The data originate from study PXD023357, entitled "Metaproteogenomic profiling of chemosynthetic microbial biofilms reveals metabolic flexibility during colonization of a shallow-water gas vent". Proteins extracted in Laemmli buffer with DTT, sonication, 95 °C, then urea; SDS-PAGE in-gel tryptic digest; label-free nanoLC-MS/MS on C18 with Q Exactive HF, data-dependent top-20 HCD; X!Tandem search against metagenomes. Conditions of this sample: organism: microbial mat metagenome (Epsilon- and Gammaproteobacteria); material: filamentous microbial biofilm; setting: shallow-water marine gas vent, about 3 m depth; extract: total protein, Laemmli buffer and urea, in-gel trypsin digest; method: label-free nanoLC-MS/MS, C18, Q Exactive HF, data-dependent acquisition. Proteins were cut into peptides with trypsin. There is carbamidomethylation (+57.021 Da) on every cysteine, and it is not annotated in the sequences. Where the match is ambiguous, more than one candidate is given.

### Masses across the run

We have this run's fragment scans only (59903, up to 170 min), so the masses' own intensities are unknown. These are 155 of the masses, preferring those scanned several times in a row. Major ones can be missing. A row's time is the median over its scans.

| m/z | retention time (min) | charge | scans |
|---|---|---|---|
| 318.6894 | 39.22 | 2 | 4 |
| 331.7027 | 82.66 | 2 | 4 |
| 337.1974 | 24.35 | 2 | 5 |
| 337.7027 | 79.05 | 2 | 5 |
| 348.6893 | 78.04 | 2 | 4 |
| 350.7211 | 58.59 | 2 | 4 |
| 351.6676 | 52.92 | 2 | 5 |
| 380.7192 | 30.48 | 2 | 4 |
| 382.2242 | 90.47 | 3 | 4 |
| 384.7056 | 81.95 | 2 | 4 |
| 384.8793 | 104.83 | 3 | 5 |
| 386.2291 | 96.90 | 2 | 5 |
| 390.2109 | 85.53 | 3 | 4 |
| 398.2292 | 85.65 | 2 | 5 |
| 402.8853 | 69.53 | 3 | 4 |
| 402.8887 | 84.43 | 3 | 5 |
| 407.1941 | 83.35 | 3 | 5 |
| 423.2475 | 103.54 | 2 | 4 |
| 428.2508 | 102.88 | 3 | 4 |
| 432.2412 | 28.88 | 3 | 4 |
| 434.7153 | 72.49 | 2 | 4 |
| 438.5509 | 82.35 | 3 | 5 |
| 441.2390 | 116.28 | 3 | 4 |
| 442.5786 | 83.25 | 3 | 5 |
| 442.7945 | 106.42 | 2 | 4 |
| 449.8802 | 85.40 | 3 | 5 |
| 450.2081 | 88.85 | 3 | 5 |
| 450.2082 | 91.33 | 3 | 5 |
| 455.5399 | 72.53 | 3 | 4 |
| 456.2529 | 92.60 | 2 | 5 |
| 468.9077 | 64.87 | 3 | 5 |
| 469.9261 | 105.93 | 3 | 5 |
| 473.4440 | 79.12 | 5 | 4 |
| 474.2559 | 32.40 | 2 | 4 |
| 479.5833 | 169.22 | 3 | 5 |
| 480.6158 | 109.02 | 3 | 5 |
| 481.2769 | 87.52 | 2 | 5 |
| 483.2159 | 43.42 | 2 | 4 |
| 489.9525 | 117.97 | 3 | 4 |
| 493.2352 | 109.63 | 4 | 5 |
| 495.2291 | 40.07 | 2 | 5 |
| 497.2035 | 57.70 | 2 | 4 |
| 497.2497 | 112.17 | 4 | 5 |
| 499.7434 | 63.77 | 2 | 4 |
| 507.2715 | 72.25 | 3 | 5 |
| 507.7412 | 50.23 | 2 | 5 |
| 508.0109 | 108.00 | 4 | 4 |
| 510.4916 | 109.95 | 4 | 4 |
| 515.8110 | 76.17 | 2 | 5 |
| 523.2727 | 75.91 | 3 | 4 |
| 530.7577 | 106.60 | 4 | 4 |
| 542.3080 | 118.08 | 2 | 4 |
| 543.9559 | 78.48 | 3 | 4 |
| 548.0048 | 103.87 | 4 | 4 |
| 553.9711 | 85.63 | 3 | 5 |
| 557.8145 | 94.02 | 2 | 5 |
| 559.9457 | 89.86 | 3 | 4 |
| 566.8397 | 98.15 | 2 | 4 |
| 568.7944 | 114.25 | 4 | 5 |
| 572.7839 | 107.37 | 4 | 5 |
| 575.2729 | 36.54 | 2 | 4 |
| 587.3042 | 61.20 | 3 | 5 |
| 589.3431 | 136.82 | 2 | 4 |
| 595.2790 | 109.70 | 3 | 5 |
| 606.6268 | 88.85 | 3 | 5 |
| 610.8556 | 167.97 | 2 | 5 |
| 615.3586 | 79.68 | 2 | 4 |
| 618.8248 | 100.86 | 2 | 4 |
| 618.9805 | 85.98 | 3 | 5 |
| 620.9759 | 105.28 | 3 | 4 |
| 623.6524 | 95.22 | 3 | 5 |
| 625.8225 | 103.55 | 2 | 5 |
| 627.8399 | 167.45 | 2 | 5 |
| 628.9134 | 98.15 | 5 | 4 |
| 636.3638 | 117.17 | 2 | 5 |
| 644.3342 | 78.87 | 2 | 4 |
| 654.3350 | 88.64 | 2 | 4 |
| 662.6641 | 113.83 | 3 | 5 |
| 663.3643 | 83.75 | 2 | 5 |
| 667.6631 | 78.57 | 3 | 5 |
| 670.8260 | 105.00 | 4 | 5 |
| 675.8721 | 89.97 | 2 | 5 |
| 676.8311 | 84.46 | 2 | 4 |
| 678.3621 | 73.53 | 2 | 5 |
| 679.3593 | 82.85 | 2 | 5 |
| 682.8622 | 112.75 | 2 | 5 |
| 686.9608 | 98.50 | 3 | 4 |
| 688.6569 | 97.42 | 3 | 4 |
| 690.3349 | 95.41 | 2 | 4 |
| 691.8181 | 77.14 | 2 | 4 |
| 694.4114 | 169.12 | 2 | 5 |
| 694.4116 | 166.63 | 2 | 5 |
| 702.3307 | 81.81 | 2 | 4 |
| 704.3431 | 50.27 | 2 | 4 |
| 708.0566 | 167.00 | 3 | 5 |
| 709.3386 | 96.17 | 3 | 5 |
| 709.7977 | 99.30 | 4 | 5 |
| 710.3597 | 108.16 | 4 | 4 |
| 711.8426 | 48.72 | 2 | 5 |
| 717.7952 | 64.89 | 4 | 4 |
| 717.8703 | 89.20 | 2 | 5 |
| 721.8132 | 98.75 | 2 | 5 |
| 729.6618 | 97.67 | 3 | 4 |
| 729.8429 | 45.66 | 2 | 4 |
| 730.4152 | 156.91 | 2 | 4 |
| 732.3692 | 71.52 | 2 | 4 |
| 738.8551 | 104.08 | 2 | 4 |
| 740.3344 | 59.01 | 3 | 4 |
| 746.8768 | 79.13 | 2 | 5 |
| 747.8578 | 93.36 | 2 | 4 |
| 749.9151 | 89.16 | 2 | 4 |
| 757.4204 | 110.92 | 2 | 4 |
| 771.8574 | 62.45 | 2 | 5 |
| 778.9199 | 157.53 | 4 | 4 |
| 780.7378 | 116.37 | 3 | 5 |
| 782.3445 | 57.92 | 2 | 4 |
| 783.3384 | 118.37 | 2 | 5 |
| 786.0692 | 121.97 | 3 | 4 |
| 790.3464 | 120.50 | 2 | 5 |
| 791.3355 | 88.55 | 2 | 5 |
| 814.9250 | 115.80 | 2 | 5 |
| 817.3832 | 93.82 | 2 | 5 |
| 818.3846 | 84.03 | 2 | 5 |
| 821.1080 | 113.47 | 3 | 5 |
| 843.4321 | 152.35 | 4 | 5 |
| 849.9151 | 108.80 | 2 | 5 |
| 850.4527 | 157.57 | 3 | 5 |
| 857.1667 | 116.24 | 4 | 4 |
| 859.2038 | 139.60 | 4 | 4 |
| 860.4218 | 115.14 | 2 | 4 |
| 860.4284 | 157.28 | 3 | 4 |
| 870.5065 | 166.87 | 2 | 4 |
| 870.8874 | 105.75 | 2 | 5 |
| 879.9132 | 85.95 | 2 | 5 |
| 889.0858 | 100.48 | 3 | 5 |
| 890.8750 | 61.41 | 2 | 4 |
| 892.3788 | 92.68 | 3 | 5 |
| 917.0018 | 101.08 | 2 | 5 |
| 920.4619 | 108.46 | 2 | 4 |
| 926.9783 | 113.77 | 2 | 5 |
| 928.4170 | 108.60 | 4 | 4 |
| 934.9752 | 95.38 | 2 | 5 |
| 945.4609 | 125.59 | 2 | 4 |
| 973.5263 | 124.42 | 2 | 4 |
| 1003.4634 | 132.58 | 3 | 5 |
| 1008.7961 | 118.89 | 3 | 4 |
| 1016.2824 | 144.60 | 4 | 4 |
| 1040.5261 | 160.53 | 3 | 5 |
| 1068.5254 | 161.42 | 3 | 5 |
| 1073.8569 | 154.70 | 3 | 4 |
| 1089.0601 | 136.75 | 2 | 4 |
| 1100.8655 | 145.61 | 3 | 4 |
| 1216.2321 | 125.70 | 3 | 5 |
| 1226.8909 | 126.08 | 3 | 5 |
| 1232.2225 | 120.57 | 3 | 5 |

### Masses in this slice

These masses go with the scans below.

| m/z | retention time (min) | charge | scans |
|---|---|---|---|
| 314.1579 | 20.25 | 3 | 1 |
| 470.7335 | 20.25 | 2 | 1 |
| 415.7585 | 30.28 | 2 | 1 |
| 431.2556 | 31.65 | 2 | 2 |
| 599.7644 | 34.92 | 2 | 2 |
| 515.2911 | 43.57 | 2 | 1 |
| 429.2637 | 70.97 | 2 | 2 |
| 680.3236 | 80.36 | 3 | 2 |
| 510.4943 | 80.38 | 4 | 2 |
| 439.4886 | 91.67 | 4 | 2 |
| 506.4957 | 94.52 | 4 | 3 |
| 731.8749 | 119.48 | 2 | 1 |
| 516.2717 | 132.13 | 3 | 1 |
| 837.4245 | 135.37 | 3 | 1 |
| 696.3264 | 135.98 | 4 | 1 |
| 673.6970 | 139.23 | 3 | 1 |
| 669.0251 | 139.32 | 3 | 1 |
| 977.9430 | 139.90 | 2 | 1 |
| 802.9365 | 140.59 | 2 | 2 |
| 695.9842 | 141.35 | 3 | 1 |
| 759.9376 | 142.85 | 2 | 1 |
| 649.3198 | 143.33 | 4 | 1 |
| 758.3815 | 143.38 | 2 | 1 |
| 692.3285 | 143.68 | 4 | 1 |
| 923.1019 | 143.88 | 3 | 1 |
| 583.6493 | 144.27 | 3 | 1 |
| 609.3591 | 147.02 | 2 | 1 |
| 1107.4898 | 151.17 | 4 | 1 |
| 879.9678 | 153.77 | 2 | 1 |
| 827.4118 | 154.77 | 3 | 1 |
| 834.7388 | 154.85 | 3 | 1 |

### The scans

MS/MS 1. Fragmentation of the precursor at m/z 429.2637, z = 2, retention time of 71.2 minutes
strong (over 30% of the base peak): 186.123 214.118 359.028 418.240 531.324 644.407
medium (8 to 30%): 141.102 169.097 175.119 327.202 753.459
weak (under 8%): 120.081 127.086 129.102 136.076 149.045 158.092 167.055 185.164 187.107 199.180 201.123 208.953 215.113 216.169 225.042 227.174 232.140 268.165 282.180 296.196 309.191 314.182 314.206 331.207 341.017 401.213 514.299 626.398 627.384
Annotated peaks: {"y1-NH3": 158.092, "int SV-H2O": 169.097, "y1": 175.119, "a2": 186.123, "int SV": 187.107, "int IL-CO": 199.180, "int LS": 201.123, "b2": 214.118, "y2-NH3": 215.113, "int IL": 227.174, "y2": 232.140, "int ILS-H2O": 296.196, "b3-H2O": 309.191, "y3-NH3": 314.182, "int ILS": 314.206, "b3": 327.202, "y3": 331.207, "y4-NH3": 401.213, "y4": 418.240, "y5-NH3": 514.299, "y5": 531.324, "y6-NH3": 627.384, "y6": 644.407}
Possible identities:
  NVILSVGR [99%]

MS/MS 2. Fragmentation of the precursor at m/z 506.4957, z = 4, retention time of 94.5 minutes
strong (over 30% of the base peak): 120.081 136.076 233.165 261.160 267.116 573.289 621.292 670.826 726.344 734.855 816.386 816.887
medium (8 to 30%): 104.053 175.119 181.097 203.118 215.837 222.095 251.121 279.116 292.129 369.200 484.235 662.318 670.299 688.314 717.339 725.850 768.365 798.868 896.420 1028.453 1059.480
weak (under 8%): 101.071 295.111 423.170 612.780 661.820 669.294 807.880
Annotated peaks: {"immonium Q": 101.071, "immonium M": 104.053, "immonium F": 120.081, "immonium Y": 136.076, "y1": 175.119, "a2": 233.165, "int FM-CO": 251.121, "b2": 261.160, "int MY-CO": 267.116, "int FM": 279.116, "int YQ": 292.129, "int MY": 295.111, "y3": 369.200, "int MYQ": 423.170, "y5": 573.289, "y11-NH3++": 612.780, "y11++": 621.292, "y12-H2O++": 661.820, "y12-NH3++": 662.318, "y12++": 670.826, "y6": 688.314, "y13-NH3++": 726.344, "y13++": 734.855, "y14-NH3++": 807.880, "y14++": 816.386, "y14++ isotope": 816.887, "y9": 1028.453}
Possible identities:
  LFMYQVGRPNEN(deam)GFGHR [99%]

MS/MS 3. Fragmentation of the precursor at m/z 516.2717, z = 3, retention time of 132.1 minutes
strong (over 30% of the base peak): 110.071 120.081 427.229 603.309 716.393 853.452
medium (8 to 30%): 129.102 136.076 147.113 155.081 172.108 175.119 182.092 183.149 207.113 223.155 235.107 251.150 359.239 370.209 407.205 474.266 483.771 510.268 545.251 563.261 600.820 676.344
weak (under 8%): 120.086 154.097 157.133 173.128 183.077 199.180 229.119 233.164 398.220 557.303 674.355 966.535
Annotated peaks: nothing assigned
Possible identities: unidentified

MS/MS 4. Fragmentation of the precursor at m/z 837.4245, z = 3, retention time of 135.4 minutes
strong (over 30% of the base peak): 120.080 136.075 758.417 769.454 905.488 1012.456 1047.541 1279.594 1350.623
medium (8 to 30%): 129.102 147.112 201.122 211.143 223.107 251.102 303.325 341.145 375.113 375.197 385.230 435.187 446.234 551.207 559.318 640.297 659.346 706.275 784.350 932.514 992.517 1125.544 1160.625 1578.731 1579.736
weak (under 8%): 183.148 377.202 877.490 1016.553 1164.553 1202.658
Annotated peaks: {"immonium F": 120.080, "y1-H2O": 129.102, "immonium Y": 136.075, "y1": 147.112, "int PI-CO": 183.148, "int PI": 211.143, "int SGDD": 375.113, "y4": 375.197, "y8++": 385.230, "y5": 446.234, "y6": 559.318, "b11++": 640.297, "b5": 659.346, "b6": 758.417, "y8": 769.454, "a7": 877.490, "b7": 905.488, "y9": 932.514, "b8": 992.517, "y10": 1047.541, "b20++": 1125.544, "y11": 1160.625, "b10": 1164.553, "b11": 1279.594, "b12": 1350.623, "b14": 1578.731, "b14 isotope": 1579.736}
Possible identities:
  RPD(me)LYVFSGDDAIDYPILANGGK [65%]
  R(me)PDLYVFSGDDAIDYPILANGGK [20%]
These differ only in where the modification sits.

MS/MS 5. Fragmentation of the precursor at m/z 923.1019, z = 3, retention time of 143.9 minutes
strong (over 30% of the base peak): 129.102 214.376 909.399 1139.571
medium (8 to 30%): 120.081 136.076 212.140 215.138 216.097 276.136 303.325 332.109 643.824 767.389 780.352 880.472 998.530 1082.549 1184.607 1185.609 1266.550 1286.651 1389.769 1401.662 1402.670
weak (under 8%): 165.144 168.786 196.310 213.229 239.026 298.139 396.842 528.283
Annotated peaks: {"immonium F": 120.081, "y1-H2O": 129.102, "b2-CH4SO": 212.140, "b2": 276.136, "y11++": 643.824, "y6": 767.389, "b6": 780.352, "y7": 880.472, "b7": 909.399, "y9": 1082.549, "y10": 1139.571, "b10": 1266.550, "y12": 1401.662, "y12 isotope": 1402.670}
Possible identities:
  M(ox)KFEDIEIEDVDFGAMLEESFKK isolated at M+1 [90%]

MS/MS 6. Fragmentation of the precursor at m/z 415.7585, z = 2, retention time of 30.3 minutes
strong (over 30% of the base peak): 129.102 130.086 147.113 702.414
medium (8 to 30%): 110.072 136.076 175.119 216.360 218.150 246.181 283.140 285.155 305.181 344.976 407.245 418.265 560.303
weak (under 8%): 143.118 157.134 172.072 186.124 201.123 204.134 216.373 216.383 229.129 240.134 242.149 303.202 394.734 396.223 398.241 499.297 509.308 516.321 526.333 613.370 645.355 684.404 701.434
Annotated peaks: {"y1-H2O": 129.102, "y1-NH3": 130.086, "y1": 147.113, "int GN": 172.072, "b2": 186.124, "y2-NH3": 201.123, "y2": 218.150, "b3-NH3": 283.140, "int GNI": 285.155, "y3": 305.181, "b4-NH3": 396.223, "int GNII": 398.241, "parent-NH3++": 407.245, "y4": 418.265, "b5-NH3": 509.308, "b5": 526.333, "b6": 613.370, "b7": 684.404, "y7": 702.414}
Possible identities:
  KGNIISAK [99%]

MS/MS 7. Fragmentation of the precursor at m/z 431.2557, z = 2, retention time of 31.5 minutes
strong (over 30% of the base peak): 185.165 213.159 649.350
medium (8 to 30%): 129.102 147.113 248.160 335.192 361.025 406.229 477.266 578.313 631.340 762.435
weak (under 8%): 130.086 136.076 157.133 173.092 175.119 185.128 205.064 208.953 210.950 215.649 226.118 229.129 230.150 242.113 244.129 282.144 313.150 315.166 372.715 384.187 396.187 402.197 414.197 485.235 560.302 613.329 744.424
Annotated peaks: {"y1-H2O": 129.102, "y1-NH3": 130.086, "y1": 147.113, "int LA-CO": 157.133, "int AT": 173.092, "int LA": 185.128, "a2": 185.165, "b2": 213.159, "int ATA-H2O": 226.118, "y2-H2O": 230.150, "int ATA": 244.129, "y2": 248.160, "int ATAA": 315.166, "y3": 335.192, "y8-H2O++": 372.715, "y4": 406.229, "y5": 477.266, "y6-H2O": 560.302, "y6": 578.313, "y7-H2O": 631.340, "y7": 649.350, "y8-H2O": 744.424, "y8": 762.435}
Possible identities:
  VLATAASTK [99%]

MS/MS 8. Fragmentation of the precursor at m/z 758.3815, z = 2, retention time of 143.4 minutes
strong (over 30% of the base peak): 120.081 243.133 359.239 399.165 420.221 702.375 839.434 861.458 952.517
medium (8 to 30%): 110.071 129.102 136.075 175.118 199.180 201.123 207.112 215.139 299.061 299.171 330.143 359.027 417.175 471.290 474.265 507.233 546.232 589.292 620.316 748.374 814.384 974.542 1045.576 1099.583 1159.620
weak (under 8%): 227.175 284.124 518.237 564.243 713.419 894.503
Annotated peaks: {"immonium H": 110.071, "immonium F": 120.081, "y1": 175.118, "b3": 330.143, "y3": 359.239, "b4-H2O": 399.165, "b4": 417.175, "y7++": 420.221, "y4": 474.265, "b5-H2O": 546.232, "b5": 564.243, "y5": 589.292, "y6": 702.375, "b7": 814.384, "y7": 839.434, "y8": 952.517, "y9": 1099.583}
Possible identities:
  (pyro)-QAFSFIHIDDLAR [99%]

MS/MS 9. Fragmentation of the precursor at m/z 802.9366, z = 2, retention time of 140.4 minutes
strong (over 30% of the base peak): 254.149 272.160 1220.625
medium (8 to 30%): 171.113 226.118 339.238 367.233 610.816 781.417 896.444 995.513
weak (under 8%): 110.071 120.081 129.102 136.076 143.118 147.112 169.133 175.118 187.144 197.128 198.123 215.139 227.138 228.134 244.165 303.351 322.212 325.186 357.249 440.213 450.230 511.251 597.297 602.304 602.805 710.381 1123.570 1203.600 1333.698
Annotated peaks: {"immonium F": 120.081, "a2": 143.118, "b2": 171.113, "y1": 175.118, "int LT-CO": 187.144, "int LT-H2O": 197.128, "int PQ-CO": 198.123, "int LT": 215.139, "int PQ": 226.118, "int QV": 228.134, "a3": 244.165, "b3-H2O": 254.149, "b3": 272.160, "int PQV": 325.186, "b4-H2O": 367.233, "y8-NH3++": 440.213, "y4": 450.230, "int PQVDA": 511.251, "y5": 597.297, "y11-NH3++": 602.304, "y11-NH3++ isotope": 602.805, "y11++": 610.816, "y6": 710.381, "y7": 781.417, "y8": 896.444, "y9": 995.513, "y10": 1123.570, "y11-NH3": 1203.600, "y11": 1220.625, "y12": 1333.698}
Possible identities:
  GLTIPQVDAIFSSTR [99%]

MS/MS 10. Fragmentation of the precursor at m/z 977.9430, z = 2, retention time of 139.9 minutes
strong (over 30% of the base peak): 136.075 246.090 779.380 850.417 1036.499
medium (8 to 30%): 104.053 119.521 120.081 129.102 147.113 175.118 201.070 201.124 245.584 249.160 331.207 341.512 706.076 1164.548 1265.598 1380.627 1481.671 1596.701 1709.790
Annotated peaks: {"immonium M": 104.053, "immonium F": 120.081, "y1": 175.118, "b2": 246.090, "y3": 331.207, "y6": 779.380, "y7": 850.417, "y8": 1036.499, "y9": 1164.548, "y10": 1265.598, "y11": 1380.627, "y12": 1481.671, "y13": 1596.701, "y14": 1709.790}
Possible identities:
  MNIDTDTQWAFWDGVR [99%]

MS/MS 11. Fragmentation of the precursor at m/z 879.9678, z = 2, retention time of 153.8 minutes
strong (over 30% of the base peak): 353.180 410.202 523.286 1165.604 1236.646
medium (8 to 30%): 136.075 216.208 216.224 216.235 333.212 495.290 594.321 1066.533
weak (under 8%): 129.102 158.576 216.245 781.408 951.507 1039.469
Annotated peaks: {"y1-H2O": 129.102, "y3": 333.212, "b3": 353.180, "b4": 410.202, "a5": 495.290, "b5": 523.286, "b6": 594.321, "y7": 781.408, "y9": 951.507, "y10": 1066.533, "y11": 1165.604, "y12": 1236.646}
Possible identities:
  (pyro)-QLQGIAVDAVFDSVSVK [99%]

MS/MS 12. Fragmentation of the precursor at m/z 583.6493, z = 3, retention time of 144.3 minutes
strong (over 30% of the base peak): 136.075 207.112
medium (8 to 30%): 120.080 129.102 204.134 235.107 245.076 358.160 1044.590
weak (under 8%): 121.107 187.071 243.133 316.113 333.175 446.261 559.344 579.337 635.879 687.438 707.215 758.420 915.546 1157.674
Annotated peaks: {"y1-H2O": 129.102, "immonium Y": 136.075, "int AD": 187.071, "y2": 204.134, "a2": 207.112, "b2": 235.107, "int EL": 243.133, "int DE": 245.076, "int ADE": 316.113, "y3": 333.175, "int DEL": 358.160, "y4": 446.261, "y5": 559.344, "y10++": 579.337, "y11++": 635.879, "y6": 687.438, "y8": 915.546, "y9": 1044.590, "y10": 1157.674}
Possible identities:
  YADELLEDLKLLEGK [99%]

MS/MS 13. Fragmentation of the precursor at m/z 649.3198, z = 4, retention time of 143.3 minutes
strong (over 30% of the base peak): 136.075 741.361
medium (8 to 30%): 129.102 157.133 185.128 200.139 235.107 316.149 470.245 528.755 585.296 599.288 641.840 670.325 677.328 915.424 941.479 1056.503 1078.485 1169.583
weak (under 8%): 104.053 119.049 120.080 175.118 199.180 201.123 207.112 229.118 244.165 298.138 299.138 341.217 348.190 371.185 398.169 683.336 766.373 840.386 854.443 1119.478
Annotated peaks: {"immonium M": 104.053, "immonium Y": 136.075, "int AL-CO": 157.133, "y1": 175.118, "int AL": 185.128, "int SL": 201.123, "int YA-CO": 207.112, "int ID": 229.118, "int YA": 235.107, "int LDS-H2O": 298.138, "int LDS": 316.149, "int YAL": 348.190, "y7++": 371.185, "int YYA": 398.169, "y4": 470.245, "y10++": 528.755, "y11++": 585.296, "y5": 599.288, "y12++": 641.840, "y6": 670.325, "b5": 683.336, "y7": 741.361, "b6-H2O": 766.373, "y8": 854.443, "b7": 915.424, "y9": 941.479, "y10": 1056.503, "b8": 1078.485, "y11": 1169.583}
Possible identities:
  KYIDYTMYYALLDSLAAEHSAR [99%]

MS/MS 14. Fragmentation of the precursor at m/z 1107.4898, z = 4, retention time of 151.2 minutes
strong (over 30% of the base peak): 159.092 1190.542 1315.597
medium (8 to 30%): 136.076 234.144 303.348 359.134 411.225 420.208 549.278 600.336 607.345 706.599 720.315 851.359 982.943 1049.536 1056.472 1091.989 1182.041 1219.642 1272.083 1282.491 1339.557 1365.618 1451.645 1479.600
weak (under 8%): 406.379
Annotated peaks: {"immonium Y": 136.076, "immonium W": 159.092, "y2": 234.144, "int WGD": 359.134, "y4": 420.208, "b7": 720.315, "b8": 851.359, "y22-NH3++": 1182.041, "y22++": 1190.542, "y23++": 1272.083, "y24++": 1315.597, "b12": 1339.557}
Possible identities:
  LDDTAGFMMVEEWGDVSYPTAFGMEDKSPEEEAVELADSK isolated at M+1 [40%]
  LDDTAGFMM(ox)VDQWGDVSYPTAFGMEDKSPEEEAVELADSK [15%]
  none of these [45%]
Another sequence also explains some of the peaks.

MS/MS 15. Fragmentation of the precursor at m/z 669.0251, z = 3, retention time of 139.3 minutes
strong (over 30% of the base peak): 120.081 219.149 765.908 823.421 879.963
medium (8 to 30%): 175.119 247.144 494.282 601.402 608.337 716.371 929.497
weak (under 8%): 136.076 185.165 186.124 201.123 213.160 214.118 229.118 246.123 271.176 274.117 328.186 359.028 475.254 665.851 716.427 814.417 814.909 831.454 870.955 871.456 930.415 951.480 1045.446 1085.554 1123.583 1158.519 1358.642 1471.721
Annotated peaks: {"immonium F": 120.081, "y1": 175.119, "int VL-CO": 185.165, "int VT": 201.123, "int VL": 213.160, "a2": 219.149, "int LD": 229.118, "b2": 247.144, "y2-NH3": 271.176, "int VLD": 328.186, "b4": 475.254, "y8++": 494.282, "y5": 601.402, "y10++": 608.337, "y11++": 665.851, "y12++": 716.371, "y6": 716.427, "y13++": 765.908, "y14-NH3++": 814.909, "y14++": 823.421, "y7": 831.454, "y15-H2O++": 870.955, "y15-NH3++": 871.456, "y15++": 879.963, "y16++": 929.497, "y9-NH3": 1085.554}
Possible identities:
  FVLDVTDLDRDDSILIR [99%]

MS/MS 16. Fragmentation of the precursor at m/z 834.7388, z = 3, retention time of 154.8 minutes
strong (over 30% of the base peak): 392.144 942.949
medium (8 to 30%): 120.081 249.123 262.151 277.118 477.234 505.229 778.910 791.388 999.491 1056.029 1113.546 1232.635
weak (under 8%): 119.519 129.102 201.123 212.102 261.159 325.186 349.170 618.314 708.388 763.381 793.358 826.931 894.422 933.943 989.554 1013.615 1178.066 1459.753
Annotated peaks: {"immonium F": 120.081, "int VT": 201.123, "a2": 249.123, "y2": 262.151, "b2": 277.118, "b3": 392.144, "a4": 477.234, "b4": 505.229, "b5": 618.314, "y7": 791.388, "y16++": 894.422, "y17-H2O++": 933.943, "y17++": 942.949, "y18++": 999.491, "y19++": 1056.029, "y20++": 1113.546, "y21++": 1178.066}
Possible identities:
  FEDIIPGVTVVEQFDELTGESR, carrying a sodium ion in place of a proton (+21.982 Da) at an undetermined site [40%]
  none of these [60%]

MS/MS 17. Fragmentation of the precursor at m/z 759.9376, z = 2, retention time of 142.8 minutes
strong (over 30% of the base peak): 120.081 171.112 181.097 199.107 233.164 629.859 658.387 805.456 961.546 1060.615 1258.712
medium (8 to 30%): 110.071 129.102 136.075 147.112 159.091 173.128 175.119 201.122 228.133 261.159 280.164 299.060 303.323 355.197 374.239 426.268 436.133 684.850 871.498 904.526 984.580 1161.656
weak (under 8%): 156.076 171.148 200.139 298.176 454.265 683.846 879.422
Annotated peaks: {"immonium F": 120.081, "y1-H2O": 129.102, "y1": 147.112, "int PT-CO": 171.112, "int TV-CO": 173.128, "int PT-H2O": 181.097, "int PT": 199.107, "int NL-CO": 200.139, "int TV": 201.122, "int NL": 228.133, "a2": 233.164, "b2": 261.159, "int PTV-H2O": 280.164, "int PTV": 298.176, "int PTVG": 355.197, "y3": 374.239, "int PTVGV": 454.265, "y12++": 629.859, "y6": 658.387, "y7": 805.456, "y8": 904.526, "y9": 961.546, "y10": 1060.615, "y11": 1161.656, "y12": 1258.712}
Possible identities:
  IFPTVGVFGNLNLK [99%]

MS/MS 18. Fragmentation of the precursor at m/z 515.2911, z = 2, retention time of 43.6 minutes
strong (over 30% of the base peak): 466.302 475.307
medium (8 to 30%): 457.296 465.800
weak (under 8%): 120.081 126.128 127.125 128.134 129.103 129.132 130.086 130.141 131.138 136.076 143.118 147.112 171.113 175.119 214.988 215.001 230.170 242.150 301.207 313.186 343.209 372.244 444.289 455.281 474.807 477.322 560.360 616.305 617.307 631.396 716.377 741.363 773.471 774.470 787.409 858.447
Annotated peaks: nothing assigned
Possible identities: no confident match

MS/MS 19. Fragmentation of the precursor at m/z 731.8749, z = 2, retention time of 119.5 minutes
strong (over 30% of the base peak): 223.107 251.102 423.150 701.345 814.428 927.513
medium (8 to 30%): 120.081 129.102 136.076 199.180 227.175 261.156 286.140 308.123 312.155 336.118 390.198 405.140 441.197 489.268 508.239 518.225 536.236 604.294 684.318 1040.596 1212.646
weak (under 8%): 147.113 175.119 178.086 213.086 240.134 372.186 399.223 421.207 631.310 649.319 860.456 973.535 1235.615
Annotated peaks: nothing assigned
Possible identities: none found

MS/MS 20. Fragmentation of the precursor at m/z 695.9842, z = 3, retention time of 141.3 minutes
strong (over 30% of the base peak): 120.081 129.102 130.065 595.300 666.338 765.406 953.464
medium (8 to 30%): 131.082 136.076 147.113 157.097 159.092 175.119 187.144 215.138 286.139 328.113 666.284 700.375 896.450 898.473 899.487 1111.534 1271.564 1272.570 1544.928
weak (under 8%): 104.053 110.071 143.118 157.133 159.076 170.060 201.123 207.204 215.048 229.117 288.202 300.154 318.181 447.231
Annotated peaks: {"immonium M": 104.053, "immonium F": 120.081, "a2": 129.102, "int GT-CO": 131.082, "b2": 157.097, "int GT": 159.076, "y1": 175.119, "int TL-CO": 187.144, "int VE-CO": 201.123, "int TL": 215.138, "int VE": 229.117, "b3": 286.139, "y2": 288.202, "y4": 595.300, "y5": 666.338, "y6": 765.406, "y7": 896.450, "y8": 953.464, "y10": 1111.534, "y11": 1271.564, "y11 isotope": 1272.570}
Possible identities:
  GVEDETLACGTGMVACFIR [99%]

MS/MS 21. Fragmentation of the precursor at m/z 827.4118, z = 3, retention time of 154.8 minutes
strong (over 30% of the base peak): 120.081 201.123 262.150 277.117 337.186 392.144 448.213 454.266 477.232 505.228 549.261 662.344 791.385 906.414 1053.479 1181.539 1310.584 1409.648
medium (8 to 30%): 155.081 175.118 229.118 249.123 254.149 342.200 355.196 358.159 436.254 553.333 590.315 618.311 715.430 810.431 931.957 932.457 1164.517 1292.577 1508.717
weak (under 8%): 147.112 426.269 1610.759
Annotated peaks: {"immonium F": 120.081, "int PG": 155.081, "y1": 175.118, "int VT": 201.123, "int DI": 229.118, "a2": 249.123, "int PGV": 254.149, "y2": 262.150, "b2": 277.117, "int DII": 342.200, "int PGVT": 355.196, "int EDI": 358.159, "b3": 392.144, "y4": 448.213, "int PGVTV": 454.266, "a4": 477.232, "b4": 505.228, "y5": 549.261, "int PGVTVV": 553.333, "a5": 590.315, "b5": 618.311, "y6": 662.344, "y7": 791.385, "y8": 906.414, "y17++": 931.957, "y17++ isotope": 932.457, "y9": 1053.479, "y10-NH3": 1164.517, "y10": 1181.539, "y11-H2O": 1292.577, "y11": 1310.584, "y12": 1409.648, "y13": 1508.717}
Possible identities:
  FEDIIPGVTVVEQFDELTGESR [99%]

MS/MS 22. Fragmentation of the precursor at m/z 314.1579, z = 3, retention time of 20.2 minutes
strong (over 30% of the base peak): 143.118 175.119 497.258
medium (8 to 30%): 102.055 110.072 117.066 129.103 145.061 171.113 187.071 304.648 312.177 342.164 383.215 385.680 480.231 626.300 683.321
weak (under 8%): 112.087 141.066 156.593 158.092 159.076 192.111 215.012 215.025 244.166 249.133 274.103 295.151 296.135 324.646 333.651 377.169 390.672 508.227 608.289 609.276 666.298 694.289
Annotated peaks: {"immonium E": 102.055, "immonium H": 110.072, "immonium R-NH3": 112.087, "int SG-CO": 117.066, "a2": 143.118, "int SG": 145.061, "y2++": 156.593, "y1-NH3": 158.092, "int GE-CO": 159.076, "b2": 171.113, "y1": 175.119, "int GE": 187.071, "y3++": 192.111, "y4++": 249.133, "int SGE": 274.103, "y2-NH3": 295.151, "y5-H2O++": 304.648, "y2": 312.177, "y6-NH3++": 333.651, "y6++": 342.164, "y7-NH3++": 377.169, "y3": 383.215, "y7++": 385.680, "y4-NH3": 480.231, "y4": 497.258, "y5-H2O": 608.289, "y5-NH3": 609.276, "y5": 626.300, "y6-NH3": 666.298, "y6": 683.321}
Possible identities:
  GLSGENAHR [99%]

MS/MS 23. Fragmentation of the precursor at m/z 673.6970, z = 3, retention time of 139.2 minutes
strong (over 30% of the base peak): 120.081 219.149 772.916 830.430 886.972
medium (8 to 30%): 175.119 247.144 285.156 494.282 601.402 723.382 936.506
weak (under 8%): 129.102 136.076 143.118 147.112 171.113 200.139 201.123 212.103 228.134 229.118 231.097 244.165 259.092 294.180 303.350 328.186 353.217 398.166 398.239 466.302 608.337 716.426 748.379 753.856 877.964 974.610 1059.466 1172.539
Annotated peaks: nothing assigned
Possible identities: not identified

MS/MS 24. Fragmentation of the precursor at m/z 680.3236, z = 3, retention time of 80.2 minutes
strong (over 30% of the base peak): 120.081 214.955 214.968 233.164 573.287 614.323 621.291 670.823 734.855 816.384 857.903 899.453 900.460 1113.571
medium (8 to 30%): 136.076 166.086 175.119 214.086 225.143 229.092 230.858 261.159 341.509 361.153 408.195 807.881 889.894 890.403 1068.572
Relative to scan 2, this peptide measures about 16.00 Da heavier. The peaks in common include scan 2's b2, y1, y5, y11++, y12++, y13++ and y14++.
Annotated peaks: {"immonium F": 120.081, "immonium Y": 136.076, "y1": 175.119, "a2": 233.164, "b2": 261.159, "b3": 408.195, "y5": 573.287, "y11++": 621.291, "y12++": 670.823, "y13++": 734.855, "y14-NH3++": 807.881, "y14++": 816.384, "y15-CH4SO++": 857.903, "y15++": 889.894, "y15++ isotope": 890.403}
Possible identities:
  LFM(ox)YQVGRPNEN(deam)GFGHR [90%]

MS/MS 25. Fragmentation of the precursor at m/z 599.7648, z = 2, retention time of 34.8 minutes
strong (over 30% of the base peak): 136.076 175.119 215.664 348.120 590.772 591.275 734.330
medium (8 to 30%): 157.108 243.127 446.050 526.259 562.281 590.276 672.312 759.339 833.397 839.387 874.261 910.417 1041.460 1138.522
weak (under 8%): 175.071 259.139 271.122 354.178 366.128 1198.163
Annotated peaks: nothing assigned
Possible identities: not identified

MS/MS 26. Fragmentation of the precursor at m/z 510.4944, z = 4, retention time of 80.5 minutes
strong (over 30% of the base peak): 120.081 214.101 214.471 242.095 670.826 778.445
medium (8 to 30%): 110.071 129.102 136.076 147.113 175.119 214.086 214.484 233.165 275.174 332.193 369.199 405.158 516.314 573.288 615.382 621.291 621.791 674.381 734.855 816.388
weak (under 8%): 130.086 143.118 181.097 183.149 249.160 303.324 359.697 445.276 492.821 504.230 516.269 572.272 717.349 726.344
Same neutral mass as scan 24, at another charge and at about the same time. Recurring here: that scan's y1, y5, y11++, y12++, y13++ and y14++.
Annotated peaks: {"immonium H": 110.071, "immonium F": 120.081, "immonium Y": 136.076, "y1": 175.119, "a2": 233.165, "y3": 369.199, "y4": 516.269, "y5": 573.288, "y11++": 621.291, "y12++": 670.826, "y13-NH3++": 726.344, "y13++": 734.855, "y14++": 816.388}
Possible identities:
  LFM(ox)YQVGRPNEN(deam)GFGHR [95%]

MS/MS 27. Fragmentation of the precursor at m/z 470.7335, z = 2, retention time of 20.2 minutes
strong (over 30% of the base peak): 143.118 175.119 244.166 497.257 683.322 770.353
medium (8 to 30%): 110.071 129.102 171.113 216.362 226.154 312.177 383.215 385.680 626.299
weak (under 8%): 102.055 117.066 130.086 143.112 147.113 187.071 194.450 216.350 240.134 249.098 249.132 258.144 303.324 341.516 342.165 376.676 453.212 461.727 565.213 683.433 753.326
Same neutral mass as scan 22, at another charge and at about the same time. The peaks in common include scan 22's y2, y3, y4, y4++, y5, y6, y6++ and y7++.
Annotated peaks: {"immonium E": 102.055, "immonium H": 110.071, "a2": 143.118, "b2": 171.113, "y1": 175.119, "int GE": 187.071, "b3-H2O": 240.134, "y4++": 249.132, "b3": 258.144, "y2": 312.177, "y6++": 342.165, "y7-H2O++": 376.676, "y3": 383.215, "y7++": 385.680, "parent-H2O++": 461.727, "y4": 497.257, "y5": 626.299, "y6": 683.322, "y7-NH3": 753.326, "y7": 770.353}
Possible identities:
  GLSGENAHR [99%]

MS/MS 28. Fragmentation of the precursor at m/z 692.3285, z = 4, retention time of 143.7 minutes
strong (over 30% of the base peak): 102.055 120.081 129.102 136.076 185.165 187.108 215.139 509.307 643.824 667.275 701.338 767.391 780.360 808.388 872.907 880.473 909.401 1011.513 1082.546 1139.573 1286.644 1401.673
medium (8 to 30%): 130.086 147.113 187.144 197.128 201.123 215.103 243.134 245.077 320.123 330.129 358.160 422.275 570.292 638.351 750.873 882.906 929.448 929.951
Annotated peaks: {"immonium E": 102.055, "immonium F": 120.081, "y1-H2O": 129.102, "y1-NH3": 130.086, "y1": 147.113, "int DV-CO": 187.108, "int DV": 215.103, "int IE-CO": 215.139, "int IE": 243.134, "int ED": 245.077, "int DFG": 320.123, "int DVD": 330.129, "int EDI": 358.160, "y3": 422.275, "y4": 509.307, "y10++": 570.292, "y5": 638.351, "y11++": 643.824, "b5": 667.275, "y12++": 701.338, "y13++": 750.873, "y6": 767.391, "b6": 780.360, "y14++": 808.388, "y15++": 872.907, "y7": 880.473, "b7": 909.401, "y16++": 929.448, "y16++ isotope": 929.951, "y8": 1011.513, "y9": 1082.546, "y10": 1139.573, "y11": 1286.644, "y12": 1401.673}
Possible identities:
  M(ox)KFEDIEIEDVDFGAMLEESFKK [99%]

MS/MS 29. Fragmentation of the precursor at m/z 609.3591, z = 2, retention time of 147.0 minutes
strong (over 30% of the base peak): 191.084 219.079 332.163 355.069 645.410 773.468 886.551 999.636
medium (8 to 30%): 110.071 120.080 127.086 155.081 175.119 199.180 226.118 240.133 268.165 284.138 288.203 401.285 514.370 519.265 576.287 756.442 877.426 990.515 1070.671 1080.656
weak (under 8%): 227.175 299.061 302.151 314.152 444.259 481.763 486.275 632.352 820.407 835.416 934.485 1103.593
Annotated peaks: {"b2-CH4SO": 155.081, "y1": 175.119, "a2": 191.084, "int LL-CO": 199.180, "b2": 219.079, "int LL": 227.175, "b3-CH4SO": 268.165, "y2": 288.203, "b3-H2O": 314.152, "b3": 332.163, "y3": 401.285, "int LLQM": 486.275, "y4": 514.370, "y5": 645.410, "y6-NH3": 756.442, "y6": 773.468, "y7": 886.551, "y8": 999.636, "y9": 1070.671}
Possible identities:
  M(ox)ALLQMLLIR [99%]

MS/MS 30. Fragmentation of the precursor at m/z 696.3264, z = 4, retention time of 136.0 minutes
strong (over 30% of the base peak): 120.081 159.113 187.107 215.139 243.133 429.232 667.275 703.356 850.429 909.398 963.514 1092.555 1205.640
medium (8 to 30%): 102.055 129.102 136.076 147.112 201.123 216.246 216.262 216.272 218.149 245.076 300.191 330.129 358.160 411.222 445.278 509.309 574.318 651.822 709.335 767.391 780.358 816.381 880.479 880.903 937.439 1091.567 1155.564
Against scan 28, this peptide measures about 15.99 Da heavier. Recurring here: that scan's b5, b6, b7, y1, y4, y6 and y7. Shifted by that mass, divided by the ion's charge: that scan's y10 to 1155.564, y11++ to 651.822, y12++ to 709.335, y14++ to 816.381, y15++ to 880.903.
Annotated peaks: {"immonium E": 102.055, "immonium F": 120.081, "y1-H2O": 129.102, "y1": 147.112, "int DVD": 330.129, "int EDI": 358.160, "y4": 509.309, "y11++": 651.822, "b5": 667.275, "y12++": 709.335, "y6": 767.391, "b6": 780.358, "y14++": 816.381, "y7": 880.479, "y15++": 880.903, "b7": 909.398, "y16++": 937.439, "y8-CH4SO": 963.514, "y10-CH4SO": 1091.567, "y10": 1155.564}
Possible identities:
  M(ox)KFEDIEIEDVDFGAM(ox)LEESFKK [99%]

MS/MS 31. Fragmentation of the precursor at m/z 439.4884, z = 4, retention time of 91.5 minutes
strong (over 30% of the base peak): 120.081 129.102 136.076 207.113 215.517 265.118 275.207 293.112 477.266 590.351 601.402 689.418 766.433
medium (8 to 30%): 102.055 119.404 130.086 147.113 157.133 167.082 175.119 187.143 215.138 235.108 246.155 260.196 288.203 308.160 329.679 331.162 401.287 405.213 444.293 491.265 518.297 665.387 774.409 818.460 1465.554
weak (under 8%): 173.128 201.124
Annotated peaks: {"immonium E": 102.055, "immonium F": 120.081, "y1-H2O": 129.102, "y1-NH3": 130.086, "immonium Y": 136.076, "y1": 147.113, "int LS-CO": 173.128, "int LS": 201.124, "int AY-CO": 207.113, "int AY": 235.108, "int YE-CO": 265.118, "y2": 275.207, "int YE": 293.112, "b5-NH3++": 308.160, "int SDK": 331.162, "b3": 405.213, "y4": 477.266, "y8++": 491.265, "b4": 518.297, "y5": 590.351, "y6": 689.418, "b7": 774.409, "y7": 818.460}
Possible identities:
  FKEINAAYEVLSDKK [99%]

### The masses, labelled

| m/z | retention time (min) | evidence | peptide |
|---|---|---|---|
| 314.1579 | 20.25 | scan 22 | GLSGENAHR |
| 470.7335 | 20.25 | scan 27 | GLSGENAHR |
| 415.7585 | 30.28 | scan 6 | KGNIISAK |
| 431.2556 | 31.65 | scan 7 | VLATAASTK |
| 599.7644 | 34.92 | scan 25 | unassigned |
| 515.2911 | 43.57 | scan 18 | unassigned |
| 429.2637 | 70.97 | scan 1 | NVILSVGR |
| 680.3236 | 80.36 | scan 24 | LFM(ox)YQVGRPNEN(deam)GFGHR |
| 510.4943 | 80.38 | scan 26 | LFM(ox)YQVGRPNEN(deam)GFGHR |
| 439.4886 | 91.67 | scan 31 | FKEINAAYEVLSDKK |
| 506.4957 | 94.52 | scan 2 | LFMYQVGRPNEN(deam)GFGHR |
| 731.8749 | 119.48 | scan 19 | unassigned |
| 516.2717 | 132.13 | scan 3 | unassigned |
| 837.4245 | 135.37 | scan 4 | RPD(me)LYVFSGDDAIDYPILANGGK (site uncertain) |
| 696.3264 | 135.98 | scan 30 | M(ox)KFEDIEIEDVDFGAM(ox)LEESFKK |
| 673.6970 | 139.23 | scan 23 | unassigned |
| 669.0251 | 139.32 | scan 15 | FVLDVTDLDRDDSILIR |
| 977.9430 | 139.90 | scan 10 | MNIDTDTQWAFWDGVR |
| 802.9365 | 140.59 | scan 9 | GLTIPQVDAIFSSTR |
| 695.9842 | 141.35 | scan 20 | GVEDETLACGTGMVACFIR |
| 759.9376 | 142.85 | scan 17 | IFPTVGVFGNLNLK |
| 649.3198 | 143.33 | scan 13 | KYIDYTMYYALLDSLAAEHSAR |
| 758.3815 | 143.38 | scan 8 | (pyro)-QAFSFIHIDDLAR |
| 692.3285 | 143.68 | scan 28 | M(ox)KFEDIEIEDVDFGAMLEESFKK |
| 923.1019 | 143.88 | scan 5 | M(ox)KFEDIEIEDVDFGAMLEESFKK isolated at M+1 |
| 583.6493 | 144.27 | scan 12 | YADELLEDLKLLEGK |
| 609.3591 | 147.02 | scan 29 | M(ox)ALLQMLLIR |
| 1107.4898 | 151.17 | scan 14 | LDDTAGFMMVEEWGDVSYPTAFGMEDKSPEEEAVELADSK isolated at M+1 (only a guess) |
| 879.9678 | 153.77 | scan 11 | (pyro)-QLQGIAVDAVFDSVSVK |
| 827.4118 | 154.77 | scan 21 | FEDIIPGVTVVEQFDELTGESR |
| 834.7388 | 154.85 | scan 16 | FEDIIPGVTVVEQFDELTGESR with a sodium ion in place of a proton (+21.982 Da); the site is not settled (only a guess) |